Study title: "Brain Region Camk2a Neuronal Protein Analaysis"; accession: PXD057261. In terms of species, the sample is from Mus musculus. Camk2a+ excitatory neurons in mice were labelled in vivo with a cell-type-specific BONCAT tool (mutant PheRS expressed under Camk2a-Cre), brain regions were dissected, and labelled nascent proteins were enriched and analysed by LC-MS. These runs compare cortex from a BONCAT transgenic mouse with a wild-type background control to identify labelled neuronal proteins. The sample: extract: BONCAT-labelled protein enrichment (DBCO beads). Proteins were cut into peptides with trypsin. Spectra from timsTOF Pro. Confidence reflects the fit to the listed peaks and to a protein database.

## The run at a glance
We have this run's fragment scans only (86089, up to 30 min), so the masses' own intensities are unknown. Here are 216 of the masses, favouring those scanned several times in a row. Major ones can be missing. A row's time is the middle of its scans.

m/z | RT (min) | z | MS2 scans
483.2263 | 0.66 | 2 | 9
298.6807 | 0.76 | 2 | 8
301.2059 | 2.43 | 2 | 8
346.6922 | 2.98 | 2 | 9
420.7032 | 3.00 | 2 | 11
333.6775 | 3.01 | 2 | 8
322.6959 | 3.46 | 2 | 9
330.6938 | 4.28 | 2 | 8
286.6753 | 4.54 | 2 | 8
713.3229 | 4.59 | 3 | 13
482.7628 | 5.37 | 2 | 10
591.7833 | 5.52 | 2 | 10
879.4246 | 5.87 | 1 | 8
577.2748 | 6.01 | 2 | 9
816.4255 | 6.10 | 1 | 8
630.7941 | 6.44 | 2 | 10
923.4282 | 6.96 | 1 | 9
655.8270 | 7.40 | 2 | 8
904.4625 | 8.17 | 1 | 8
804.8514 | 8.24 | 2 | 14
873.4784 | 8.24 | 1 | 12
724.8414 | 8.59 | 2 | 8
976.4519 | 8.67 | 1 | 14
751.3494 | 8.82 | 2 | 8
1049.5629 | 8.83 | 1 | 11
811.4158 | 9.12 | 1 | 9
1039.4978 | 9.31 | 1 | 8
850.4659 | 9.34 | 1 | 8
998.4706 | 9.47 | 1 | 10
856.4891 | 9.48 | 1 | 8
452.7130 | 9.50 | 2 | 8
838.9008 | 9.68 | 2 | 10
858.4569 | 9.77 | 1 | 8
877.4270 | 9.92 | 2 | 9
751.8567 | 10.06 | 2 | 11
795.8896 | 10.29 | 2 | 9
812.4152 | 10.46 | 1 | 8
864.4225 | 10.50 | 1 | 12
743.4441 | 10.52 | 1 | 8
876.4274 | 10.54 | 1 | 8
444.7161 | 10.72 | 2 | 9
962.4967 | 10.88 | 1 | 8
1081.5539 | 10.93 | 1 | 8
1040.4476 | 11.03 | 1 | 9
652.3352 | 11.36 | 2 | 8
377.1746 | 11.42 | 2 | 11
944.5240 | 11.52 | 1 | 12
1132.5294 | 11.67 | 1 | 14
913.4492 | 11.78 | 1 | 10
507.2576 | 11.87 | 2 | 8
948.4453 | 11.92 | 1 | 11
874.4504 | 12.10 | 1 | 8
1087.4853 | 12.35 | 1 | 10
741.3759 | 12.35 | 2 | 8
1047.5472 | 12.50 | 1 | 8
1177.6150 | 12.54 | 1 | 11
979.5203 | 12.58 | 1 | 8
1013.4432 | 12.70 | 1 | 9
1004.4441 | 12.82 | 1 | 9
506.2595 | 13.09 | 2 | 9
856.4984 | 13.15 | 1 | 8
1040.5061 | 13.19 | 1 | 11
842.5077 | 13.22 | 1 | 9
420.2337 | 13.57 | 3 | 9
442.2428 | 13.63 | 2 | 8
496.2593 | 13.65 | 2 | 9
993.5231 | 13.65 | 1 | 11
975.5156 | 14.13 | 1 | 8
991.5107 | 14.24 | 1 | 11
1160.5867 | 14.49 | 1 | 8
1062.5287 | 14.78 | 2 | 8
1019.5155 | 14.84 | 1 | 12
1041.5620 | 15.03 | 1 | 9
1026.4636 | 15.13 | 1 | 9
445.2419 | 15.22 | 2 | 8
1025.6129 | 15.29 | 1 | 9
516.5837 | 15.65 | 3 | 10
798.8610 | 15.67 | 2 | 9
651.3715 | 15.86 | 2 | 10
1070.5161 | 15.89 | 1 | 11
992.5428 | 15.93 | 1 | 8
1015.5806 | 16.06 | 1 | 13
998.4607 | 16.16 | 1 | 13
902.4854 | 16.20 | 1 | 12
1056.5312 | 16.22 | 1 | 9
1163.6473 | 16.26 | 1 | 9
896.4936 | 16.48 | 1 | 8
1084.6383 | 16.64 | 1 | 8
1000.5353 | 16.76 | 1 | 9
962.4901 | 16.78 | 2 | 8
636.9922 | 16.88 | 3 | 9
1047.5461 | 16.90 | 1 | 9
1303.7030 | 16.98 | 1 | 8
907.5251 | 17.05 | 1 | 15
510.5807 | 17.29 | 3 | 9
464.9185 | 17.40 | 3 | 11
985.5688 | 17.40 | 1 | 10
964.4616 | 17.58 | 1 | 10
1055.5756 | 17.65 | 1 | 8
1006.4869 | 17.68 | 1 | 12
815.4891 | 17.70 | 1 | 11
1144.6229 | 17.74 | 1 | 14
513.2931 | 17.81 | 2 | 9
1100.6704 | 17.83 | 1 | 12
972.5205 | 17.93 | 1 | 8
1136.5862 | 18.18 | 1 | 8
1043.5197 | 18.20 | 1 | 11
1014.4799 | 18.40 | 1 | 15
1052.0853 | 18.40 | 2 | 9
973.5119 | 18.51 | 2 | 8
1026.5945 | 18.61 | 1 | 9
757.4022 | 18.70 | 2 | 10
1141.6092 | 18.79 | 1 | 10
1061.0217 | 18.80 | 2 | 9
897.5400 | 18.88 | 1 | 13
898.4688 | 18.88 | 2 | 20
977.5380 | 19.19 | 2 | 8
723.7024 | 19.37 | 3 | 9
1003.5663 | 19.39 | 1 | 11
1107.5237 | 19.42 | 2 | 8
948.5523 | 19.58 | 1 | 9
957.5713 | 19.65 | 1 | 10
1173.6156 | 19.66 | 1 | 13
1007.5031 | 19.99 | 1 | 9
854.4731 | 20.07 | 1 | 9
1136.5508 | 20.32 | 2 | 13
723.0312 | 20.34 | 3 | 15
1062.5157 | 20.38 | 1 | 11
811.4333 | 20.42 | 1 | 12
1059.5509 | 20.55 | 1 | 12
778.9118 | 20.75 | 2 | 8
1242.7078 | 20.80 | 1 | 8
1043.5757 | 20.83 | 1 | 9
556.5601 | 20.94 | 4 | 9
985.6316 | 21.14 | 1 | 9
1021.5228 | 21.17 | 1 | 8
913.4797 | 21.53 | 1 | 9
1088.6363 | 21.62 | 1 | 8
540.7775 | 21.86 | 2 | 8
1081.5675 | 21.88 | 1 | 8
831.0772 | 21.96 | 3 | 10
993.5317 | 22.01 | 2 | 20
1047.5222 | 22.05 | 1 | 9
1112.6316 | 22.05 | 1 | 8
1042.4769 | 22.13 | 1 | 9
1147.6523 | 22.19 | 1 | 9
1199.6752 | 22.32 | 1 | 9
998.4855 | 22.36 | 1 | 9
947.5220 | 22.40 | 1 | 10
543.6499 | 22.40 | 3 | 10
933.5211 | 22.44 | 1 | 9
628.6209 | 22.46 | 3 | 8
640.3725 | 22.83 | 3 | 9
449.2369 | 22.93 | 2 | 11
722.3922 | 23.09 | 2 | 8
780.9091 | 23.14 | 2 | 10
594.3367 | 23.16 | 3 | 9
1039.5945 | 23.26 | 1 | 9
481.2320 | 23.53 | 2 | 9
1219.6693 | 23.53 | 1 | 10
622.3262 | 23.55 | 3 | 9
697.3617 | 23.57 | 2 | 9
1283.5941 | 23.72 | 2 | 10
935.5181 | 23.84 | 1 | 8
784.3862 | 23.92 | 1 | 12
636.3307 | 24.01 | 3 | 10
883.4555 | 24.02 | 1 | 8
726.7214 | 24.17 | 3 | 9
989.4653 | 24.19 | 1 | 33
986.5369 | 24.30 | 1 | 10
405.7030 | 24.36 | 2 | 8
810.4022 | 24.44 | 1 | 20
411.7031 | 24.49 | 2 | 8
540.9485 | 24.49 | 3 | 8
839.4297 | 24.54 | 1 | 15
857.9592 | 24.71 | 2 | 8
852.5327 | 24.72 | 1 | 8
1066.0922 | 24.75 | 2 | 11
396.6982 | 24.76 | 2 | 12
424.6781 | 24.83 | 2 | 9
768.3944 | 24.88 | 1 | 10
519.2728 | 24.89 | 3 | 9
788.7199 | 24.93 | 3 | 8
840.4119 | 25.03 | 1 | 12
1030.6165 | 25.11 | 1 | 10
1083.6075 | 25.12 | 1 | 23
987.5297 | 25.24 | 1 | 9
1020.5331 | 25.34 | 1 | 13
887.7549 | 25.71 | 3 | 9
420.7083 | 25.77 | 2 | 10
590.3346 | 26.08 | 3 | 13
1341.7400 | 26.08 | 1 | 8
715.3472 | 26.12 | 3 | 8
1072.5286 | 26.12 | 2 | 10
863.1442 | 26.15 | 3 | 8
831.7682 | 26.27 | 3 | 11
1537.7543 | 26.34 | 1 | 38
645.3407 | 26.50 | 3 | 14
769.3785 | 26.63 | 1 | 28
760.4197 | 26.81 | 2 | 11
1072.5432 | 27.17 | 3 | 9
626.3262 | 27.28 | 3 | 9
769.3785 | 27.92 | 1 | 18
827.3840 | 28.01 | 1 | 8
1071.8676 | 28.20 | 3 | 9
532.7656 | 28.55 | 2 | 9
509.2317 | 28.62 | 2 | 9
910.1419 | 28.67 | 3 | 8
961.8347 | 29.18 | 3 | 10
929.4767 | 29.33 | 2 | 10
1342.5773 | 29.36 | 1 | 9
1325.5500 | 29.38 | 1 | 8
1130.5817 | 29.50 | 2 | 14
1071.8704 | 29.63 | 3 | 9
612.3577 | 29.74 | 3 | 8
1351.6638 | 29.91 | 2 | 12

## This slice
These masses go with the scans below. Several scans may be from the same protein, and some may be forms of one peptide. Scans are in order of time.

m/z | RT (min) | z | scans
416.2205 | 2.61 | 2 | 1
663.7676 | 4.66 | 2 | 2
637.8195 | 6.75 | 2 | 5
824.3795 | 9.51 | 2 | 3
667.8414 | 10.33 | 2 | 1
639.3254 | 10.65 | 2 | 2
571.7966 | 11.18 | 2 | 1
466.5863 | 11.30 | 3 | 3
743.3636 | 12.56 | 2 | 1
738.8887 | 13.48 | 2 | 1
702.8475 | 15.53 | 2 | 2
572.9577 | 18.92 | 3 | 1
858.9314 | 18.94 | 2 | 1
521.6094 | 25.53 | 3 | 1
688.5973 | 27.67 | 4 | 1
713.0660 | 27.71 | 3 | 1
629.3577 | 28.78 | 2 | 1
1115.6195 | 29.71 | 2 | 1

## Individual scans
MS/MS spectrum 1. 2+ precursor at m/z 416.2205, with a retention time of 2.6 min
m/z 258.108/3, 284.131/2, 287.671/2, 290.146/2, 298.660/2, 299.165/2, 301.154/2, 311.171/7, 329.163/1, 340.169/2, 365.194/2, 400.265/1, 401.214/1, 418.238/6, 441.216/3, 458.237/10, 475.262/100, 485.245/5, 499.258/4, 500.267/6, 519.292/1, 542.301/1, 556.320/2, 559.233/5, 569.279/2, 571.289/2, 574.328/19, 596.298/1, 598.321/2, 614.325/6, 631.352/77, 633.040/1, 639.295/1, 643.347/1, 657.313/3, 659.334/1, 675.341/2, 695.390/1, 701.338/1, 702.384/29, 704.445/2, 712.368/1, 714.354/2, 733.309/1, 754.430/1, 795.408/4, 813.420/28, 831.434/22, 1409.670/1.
Explained peaks:
475.262 y4
631.352 y6
702.384 y7
831.434 parent
574.328 y5
458.237 y4-NH3
418.238 y3
614.325 y6-NH3
657.313 b7
258.108 b3
556.320 y5-H2O
287.671 y5 2+
290.146 y2
542.301 b6
329.163 b7 2+
401.214 y3-NH3
Leading candidate: EAGVGKDR [confident]

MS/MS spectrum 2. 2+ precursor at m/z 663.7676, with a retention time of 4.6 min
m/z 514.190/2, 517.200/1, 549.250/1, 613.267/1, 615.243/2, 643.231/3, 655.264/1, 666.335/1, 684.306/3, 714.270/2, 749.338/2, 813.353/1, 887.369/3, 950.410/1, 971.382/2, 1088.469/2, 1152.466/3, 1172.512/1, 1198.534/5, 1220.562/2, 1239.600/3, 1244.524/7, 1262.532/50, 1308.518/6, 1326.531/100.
Explained peaks:
1326.531 parent
1152.466 y10
684.306 y6
643.231 b6
714.270 b7
1088.469 y10-CH4SO
514.190 b5
655.264 parent-NH3 2+
950.410 y8
813.353 y7
517.200 b10 2+
613.267 y5
Leading candidate: SSSDHEATAM(ox)M(ox)K [probable]

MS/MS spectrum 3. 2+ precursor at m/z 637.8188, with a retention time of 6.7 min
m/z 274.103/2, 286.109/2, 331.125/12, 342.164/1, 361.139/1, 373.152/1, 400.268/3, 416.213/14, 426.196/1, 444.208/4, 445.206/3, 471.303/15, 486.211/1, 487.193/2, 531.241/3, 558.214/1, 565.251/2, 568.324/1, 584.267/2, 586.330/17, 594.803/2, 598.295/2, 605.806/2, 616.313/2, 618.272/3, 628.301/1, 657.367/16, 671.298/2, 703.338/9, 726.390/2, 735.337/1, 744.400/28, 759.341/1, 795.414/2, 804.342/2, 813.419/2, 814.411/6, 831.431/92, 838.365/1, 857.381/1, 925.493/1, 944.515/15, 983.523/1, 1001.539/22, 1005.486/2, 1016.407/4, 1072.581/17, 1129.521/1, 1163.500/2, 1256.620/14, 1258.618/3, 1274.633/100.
Explained peaks:
1274.633 parent
831.431 y8
744.400 y7
1001.539 y10
1072.581 y11
586.330 y5
657.367 y6
944.515 y9
471.303 y4
416.213 a5
331.125 b4
814.411 y8-NH3
444.208 b5
531.241 b6
400.268 y3
618.272 b7
671.298 b8-H2O
813.419 y8-H2O
274.103 b3
804.342 b9
726.390 y7-H2O
983.523 y10-H2O
568.324 y5-H2O
426.196 b5-H2O
Leading candidate: SDAGISSADAPRK [confident]

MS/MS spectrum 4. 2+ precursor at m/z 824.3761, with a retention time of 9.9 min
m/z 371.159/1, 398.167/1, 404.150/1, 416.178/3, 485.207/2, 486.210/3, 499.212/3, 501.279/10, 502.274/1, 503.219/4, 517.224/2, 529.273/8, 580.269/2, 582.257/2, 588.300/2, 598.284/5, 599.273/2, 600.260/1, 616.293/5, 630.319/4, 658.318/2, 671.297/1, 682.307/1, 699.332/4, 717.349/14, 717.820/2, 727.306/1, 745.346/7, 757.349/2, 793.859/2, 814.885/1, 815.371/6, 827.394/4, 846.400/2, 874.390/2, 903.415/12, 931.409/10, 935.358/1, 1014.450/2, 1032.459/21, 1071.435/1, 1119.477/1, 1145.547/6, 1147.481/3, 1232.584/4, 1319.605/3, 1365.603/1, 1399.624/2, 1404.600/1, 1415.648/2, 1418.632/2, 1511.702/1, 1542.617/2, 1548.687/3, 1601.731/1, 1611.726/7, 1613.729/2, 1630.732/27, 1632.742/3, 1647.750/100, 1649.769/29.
Explained peaks: none made
Leading candidate: unassigned

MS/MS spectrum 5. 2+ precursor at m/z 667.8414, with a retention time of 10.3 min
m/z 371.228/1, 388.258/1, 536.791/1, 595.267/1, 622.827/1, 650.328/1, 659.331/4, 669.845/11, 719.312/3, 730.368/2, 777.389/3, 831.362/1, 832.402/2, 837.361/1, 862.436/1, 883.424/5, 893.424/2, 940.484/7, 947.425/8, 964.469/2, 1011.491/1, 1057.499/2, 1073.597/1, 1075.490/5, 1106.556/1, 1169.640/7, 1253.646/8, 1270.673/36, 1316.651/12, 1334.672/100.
Explained peaks:
1334.672 parent
947.425 b8
1075.490 b9
659.331 parent-NH3 2+
719.312 b6
832.402 b7
371.228 y3-NH3
388.258 y3
1011.491 b9-CH4SO
Leading candidate: QRM(ox)ESALDQLK [probable]

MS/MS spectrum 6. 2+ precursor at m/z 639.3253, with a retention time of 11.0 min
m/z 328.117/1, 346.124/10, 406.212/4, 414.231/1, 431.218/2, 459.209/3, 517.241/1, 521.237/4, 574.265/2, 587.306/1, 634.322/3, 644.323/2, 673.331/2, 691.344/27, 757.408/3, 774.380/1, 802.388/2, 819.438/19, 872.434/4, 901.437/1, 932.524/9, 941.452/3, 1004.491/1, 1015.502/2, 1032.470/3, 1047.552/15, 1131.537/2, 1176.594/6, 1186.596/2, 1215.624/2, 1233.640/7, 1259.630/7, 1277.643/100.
Explained peaks:
1277.643 parent
691.344 y6
819.438 y7
1047.552 y9
346.124 b3
932.524 y8
1176.594 y10
872.434 b8
521.237 y4
406.212 y3
1032.470 b9
634.322 y5
459.209 b4
757.408 b7
673.331 y6-H2O
644.323 b6
1131.537 b10
328.117 b3-H2O
587.306 b5
Leading candidate: TEDLKGIDC(cam)VK [confident]

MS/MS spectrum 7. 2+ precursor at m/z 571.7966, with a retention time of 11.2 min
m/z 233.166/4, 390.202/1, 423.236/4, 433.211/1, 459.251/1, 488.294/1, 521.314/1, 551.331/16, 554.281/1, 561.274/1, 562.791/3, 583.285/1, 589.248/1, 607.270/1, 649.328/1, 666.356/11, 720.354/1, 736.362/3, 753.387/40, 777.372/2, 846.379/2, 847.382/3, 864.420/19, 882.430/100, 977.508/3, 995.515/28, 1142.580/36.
Explained peaks:
882.430 y7
753.387 y6
1142.580 parent
995.515 y8
864.420 y7-H2O
551.331 y4
666.356 y5
233.166 a2
423.236 y3
736.362 y6-NH3
977.508 y8-H2O
562.791 parent-H2O 2+
649.328 y5-NH3
390.202 b3
720.354 b6
Leading candidate: FIESDKFTR [confident]

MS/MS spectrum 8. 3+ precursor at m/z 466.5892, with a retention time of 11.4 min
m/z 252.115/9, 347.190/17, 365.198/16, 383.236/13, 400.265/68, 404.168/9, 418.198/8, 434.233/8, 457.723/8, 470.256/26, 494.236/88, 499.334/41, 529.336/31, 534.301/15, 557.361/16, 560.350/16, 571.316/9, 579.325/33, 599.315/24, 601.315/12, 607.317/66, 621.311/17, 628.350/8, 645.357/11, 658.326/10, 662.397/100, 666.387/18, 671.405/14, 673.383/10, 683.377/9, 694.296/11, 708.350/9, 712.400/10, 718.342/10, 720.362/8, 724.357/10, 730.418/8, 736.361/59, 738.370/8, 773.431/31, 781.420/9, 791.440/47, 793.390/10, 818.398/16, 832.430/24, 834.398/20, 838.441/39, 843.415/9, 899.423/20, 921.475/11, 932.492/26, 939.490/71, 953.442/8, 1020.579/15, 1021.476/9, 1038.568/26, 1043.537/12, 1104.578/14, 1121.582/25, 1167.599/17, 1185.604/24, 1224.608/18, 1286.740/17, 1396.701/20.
Explained peaks:
662.397 y5
494.236 b4
400.265 y3
607.317 b5
736.361 b6
791.440 y6
499.334 y4
579.325 a5
773.431 y6-H2O
899.423 b7
383.236 y3-NH3
Leading candidate: HNIEIEYVPRK [probable]
Probable second peptide in the scan: VIM(ox)VTGDHPITAK, 3+, precursor 466.59. Ions: y5 529.336, y6 666.387, y7 781.420, y8 838.441, y9 939.490

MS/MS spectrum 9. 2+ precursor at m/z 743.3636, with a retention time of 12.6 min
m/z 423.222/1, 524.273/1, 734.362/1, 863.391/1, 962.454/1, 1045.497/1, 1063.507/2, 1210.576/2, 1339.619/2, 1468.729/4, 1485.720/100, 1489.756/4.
Explained peaks:
1485.720 parent
1063.507 b9
1339.619 b11
1210.576 b10
962.454 b8
1045.497 b9-H2O
863.391 b7
423.222 y3
734.362 parent-H2O 2+
524.273 y4
Leading candidate: YLEDRGEVTFEK [probable]

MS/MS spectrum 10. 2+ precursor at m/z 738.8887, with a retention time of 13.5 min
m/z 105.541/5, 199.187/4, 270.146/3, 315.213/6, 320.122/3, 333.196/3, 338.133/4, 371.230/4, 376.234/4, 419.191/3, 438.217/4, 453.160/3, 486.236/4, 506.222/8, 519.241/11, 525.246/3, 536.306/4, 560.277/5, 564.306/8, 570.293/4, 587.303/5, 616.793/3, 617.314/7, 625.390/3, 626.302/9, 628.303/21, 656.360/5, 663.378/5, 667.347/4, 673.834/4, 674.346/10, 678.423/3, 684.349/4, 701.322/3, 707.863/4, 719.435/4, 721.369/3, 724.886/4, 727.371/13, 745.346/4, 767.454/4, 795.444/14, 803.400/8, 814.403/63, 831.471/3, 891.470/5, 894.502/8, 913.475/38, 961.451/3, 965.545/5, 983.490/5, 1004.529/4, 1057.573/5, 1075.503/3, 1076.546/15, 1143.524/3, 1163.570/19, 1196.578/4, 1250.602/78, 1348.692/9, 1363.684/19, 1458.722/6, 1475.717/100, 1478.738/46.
Explained peaks:
1250.602 y12
814.403 y8
913.475 y9
628.303 y6
1163.570 y11
1363.684 y13
1076.546 y10
727.371 y7
564.306 b5
1057.573 b10
663.378 b6
338.133 SSY internal
536.306 a5
673.834 y13-NH3 2+
320.122 SSY-H2O internal
831.471 b8-H2O
616.793 y12-H2O 2+
Leading candidate: LLSSYVSVHAESGK [confident]

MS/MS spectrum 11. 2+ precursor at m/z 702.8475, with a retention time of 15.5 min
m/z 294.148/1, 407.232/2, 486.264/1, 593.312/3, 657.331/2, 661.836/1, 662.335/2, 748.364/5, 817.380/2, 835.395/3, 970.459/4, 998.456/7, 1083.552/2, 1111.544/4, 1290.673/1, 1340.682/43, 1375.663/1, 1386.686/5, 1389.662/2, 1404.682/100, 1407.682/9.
Explained peaks:
1404.682 parent
998.456 b8
748.364 b6
1111.544 b9
970.459 a8
835.395 b7
1083.552 a9
657.331 y5
817.380 b7-H2O
407.232 y3
294.148 y2
486.264 b4
Leading candidate: SREIFDSYIM(ox)K [probable]

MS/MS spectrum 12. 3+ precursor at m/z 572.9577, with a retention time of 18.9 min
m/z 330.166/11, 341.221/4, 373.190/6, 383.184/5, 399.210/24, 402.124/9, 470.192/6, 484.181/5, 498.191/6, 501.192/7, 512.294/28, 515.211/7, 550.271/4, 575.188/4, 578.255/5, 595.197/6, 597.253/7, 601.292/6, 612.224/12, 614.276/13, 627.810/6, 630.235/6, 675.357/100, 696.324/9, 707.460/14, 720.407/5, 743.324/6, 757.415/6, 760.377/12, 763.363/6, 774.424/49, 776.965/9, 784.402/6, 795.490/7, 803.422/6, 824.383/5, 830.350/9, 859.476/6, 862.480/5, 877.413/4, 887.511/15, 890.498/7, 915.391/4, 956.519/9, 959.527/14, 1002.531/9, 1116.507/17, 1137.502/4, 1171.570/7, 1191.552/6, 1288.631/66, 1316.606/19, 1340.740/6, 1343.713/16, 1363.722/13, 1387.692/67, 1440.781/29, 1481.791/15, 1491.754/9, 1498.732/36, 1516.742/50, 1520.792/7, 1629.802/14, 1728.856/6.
Explained peaks:
675.357 y5
1387.692 y12
1288.631 y11
1516.742 y13
774.424 y6
1498.732 y13-H2O
512.294 y4
399.210 y3
887.511 y7
1629.802 y14
330.166 b3
1002.531 y8
830.350 b8
402.124 GDND internal
763.363 b14-NH3 2+
601.292 b6
Leading candidate: SLEVGDNDLVYISHR [confident]

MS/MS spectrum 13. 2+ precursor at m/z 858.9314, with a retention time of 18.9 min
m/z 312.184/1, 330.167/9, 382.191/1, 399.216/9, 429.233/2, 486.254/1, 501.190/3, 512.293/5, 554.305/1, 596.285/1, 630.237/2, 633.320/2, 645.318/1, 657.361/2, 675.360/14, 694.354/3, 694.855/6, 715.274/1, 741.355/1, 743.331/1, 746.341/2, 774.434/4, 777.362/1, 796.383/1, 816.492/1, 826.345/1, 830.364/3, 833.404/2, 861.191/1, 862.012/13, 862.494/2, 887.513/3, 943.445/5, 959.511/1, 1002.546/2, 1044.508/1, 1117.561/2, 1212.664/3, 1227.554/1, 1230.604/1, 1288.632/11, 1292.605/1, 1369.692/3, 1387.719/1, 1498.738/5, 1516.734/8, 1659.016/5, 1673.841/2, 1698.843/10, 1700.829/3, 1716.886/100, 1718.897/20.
The same neutral mass as scan 12, in a different charge state and at about the same time. Shared peaks include scan 12's y4, y5, y6, y7, y8, y11, y12 and y13.
Explained peaks:
675.360 y5
1288.632 y11
399.216 y3
330.167 b3
1516.734 y13
512.293 y4
1498.738 y13-H2O
943.445 b9
774.434 y6
694.354 y12 2+
887.513 y7
1369.692 y12-H2O
830.364 b8
1002.546 y8
429.233 b4
486.254 b5
1387.719 y12
312.184 y2
Leading candidate: SLEVGDNDLVYISHR [confident]

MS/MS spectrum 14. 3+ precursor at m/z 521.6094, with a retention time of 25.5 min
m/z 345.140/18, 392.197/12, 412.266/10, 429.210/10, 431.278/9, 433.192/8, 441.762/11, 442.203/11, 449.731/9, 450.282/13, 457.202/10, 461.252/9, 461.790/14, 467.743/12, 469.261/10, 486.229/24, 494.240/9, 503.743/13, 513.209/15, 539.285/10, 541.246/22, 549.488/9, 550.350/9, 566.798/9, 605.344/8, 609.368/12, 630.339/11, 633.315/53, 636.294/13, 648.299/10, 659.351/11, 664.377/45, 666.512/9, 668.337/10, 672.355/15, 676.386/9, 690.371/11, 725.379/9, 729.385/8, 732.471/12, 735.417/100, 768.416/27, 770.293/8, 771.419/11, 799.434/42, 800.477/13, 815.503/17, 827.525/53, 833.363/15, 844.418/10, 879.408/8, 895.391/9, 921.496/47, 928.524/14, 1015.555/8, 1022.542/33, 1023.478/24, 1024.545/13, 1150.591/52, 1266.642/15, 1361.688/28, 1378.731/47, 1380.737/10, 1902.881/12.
Explained peaks:
735.417 y6
633.315 y11 2+
1150.591 y10
921.496 y7
664.377 y5
1022.542 y8
1361.688 y12-NH3
345.140 DGAT internal
450.282 y3
461.252 y7 2+
566.798 y10-H2O 2+
725.379 y13 2+
Leading candidate: LALDGATWADVFKR [probable]

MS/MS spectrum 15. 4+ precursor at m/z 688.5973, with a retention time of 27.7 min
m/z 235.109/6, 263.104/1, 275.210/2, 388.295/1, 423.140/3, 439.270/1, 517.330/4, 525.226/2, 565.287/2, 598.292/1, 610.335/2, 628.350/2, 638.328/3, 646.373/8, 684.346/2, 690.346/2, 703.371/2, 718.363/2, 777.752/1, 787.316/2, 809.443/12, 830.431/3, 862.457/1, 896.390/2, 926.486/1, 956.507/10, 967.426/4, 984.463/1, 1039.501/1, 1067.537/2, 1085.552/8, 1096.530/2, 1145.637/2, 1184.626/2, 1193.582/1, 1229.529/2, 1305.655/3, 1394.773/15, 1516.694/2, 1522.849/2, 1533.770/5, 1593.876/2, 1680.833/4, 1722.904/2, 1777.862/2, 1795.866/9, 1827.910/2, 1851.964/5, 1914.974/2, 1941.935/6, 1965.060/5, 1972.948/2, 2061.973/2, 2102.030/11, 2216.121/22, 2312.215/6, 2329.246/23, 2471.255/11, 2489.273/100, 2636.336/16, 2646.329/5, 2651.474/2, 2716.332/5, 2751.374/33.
Explained peaks:
2489.273 y20
2751.374 parent
2329.246 y19
2216.121 y18
2636.336 y21
1394.773 y11
809.443 y6
2471.255 y20-H2O
956.507 y7
1795.866 b15
1085.552 y8
646.373 y5
2312.215 y19-NH3
235.109 a2
1965.060 y16
1851.964 y15
517.330 y4
830.431 y20 3+
423.140 b3
1522.849 y12
1722.904 y14
1067.537 y8-H2O
525.226 C(cam)LNH internal
787.316 b6
1229.529 b10
1184.626 y9
684.346 parent-NH3 4+
1593.876 y13
1777.862 b15-H2O
275.210 y2
926.486 y15 2+
263.104 b2
388.295 y3
Leading candidate: DFC(cam)LNHLEEAKPLVEFYEEIKK [confident]

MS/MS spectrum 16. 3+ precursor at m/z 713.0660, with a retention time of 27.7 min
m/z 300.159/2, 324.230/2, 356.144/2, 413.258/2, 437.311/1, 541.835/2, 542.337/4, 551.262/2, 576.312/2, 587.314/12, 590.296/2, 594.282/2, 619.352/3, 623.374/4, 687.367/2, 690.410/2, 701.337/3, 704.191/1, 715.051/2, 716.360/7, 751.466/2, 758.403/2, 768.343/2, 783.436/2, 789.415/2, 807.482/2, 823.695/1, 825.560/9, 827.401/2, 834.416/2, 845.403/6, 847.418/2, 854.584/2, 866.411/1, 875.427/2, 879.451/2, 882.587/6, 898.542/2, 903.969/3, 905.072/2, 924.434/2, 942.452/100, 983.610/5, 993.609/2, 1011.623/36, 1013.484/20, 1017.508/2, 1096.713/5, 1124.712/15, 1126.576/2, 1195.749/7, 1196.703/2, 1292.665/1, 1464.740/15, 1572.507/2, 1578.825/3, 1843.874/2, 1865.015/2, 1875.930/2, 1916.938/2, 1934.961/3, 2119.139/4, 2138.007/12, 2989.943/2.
Explained peaks:
942.452 y8
1011.623 b9
1013.484 y9
1124.712 b10
587.314 y5
825.560 b7
716.360 y6
1195.749 b11
882.587 b8
845.403 y7
1096.713 a10
623.374 PLLIGE internal
854.584 a8
324.230 PLL internal
924.434 y8-H2O
356.144 PEE internal
1126.576 y10
993.609 b9-H2O
827.401 y7-H2O
437.311 PLLI internal
Leading candidate: FLKPLLIGELAPEEPSLDR [probable]

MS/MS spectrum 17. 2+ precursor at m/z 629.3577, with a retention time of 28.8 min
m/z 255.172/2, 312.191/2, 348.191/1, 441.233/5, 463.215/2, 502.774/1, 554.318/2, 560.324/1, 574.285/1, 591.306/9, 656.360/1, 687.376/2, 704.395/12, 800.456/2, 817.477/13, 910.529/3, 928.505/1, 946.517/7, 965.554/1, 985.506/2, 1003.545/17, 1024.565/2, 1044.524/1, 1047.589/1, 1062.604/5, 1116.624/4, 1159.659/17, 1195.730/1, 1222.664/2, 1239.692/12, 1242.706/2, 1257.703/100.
Explained peaks:
1257.703 parent
1003.545 y9
817.477 y7
704.395 y6
591.306 y5
946.517 y8
441.233 b4
1116.624 y10
910.529 b8
687.376 y6-NH3
463.215 y4
554.318 b5
255.172 b2
1024.565 b9
800.456 y7-NH3
312.191 b3
574.285 y5-NH3
348.191 y3
928.505 y8-H2O
Leading candidate: (fo)-LLGELLKDNSK [probable]

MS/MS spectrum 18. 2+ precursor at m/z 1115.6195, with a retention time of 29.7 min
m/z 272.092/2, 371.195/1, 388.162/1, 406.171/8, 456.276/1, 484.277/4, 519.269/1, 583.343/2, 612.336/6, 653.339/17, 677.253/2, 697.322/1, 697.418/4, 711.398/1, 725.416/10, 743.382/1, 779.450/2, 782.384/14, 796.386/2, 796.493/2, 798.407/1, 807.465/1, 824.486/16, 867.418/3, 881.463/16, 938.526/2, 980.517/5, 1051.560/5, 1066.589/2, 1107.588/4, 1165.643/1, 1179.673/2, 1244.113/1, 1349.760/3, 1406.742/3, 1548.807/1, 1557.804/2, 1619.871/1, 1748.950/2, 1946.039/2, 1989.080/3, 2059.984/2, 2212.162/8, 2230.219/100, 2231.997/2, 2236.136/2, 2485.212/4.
Explained peaks:
2230.219 parent
653.339 y5
824.486 b7
881.463 y7
782.384 y6
725.416 b6
612.336 b5
980.517 y8
1051.560 y9
484.277 b4
1989.080 y18
1406.742 y13
1179.673 b11
1066.589 b10
796.493 a7
938.526 b9
807.465 b7-NH3
371.195 b3
Leading candidate: LQEIQLVGGQLAVVEPYAFR [confident]

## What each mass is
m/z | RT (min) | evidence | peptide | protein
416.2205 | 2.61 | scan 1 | EAGVGKDR | Taldo1
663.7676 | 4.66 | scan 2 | SSSDHEATAM(ox)M(ox)K | Atad1
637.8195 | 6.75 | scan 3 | SDAGISSADAPRK | Lingo1
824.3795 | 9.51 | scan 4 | unknown | -
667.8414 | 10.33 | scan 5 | QRM(ox)ESALDQLK | Taldo1
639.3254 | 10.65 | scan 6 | TEDLKGIDC(cam)VK | Zfr
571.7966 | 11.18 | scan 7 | FIESDKFTR | Grk2
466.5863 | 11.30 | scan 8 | HNIEIEYVPRK | Lingo1
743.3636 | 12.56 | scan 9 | YLEDRGEVTFEK | Grk2
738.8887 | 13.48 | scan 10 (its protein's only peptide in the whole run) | LLSSYVSVHAESGK | Pcdha10 (or a close relative) (rests on one peptide)
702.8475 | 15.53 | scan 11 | SREIFDSYIM(ox)K | Grk2
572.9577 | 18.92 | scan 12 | SLEVGDNDLVYISHR | Lingo1 (or a close relative)
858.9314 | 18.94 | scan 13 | SLEVGDNDLVYISHR | Lingo1 (or a close relative)
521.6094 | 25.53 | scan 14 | LALDGATWADVFKR | Plbd2
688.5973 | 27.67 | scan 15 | DFC(cam)LNHLEEAKPLVEFYEEIKK | Grk2
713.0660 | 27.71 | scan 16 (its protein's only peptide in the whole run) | FLKPLLIGELAPEEPSLDR | Fads2 (rests on one peptide)
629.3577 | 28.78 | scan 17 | (fo)-LLGELLKDNSK | Taldo1
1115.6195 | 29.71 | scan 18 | LQEIQLVGGQLAVVEPYAFR | Lingo1

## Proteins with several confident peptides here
- Scans 1, 5 and 17: 3 peptides of Transaldolase (Taldo1, Q93092). These scans cover residues 9-19, 131-138 and 259-269 of its 337 residues.
- Scans 3, 8, 12, 13 and 18: 4 peptides of Leucine-rich repeat and immunoglobulin-like domain-containing nogo receptor-interacting protein 1 (Lingo1, Q9D1T0). These scans cover residues 165-179, 307-326 and 585-608 of its 614 residues. 1 of the peptides could also come from a close relative.
- Scans 7, 9, 11 and 15: 4 peptides of Beta-adrenergic receptor kinase 1 (Grk2, Q99MK8). These scans cover residues 46-57, 70-91, 105-115 and 165-173 of its 689 residues.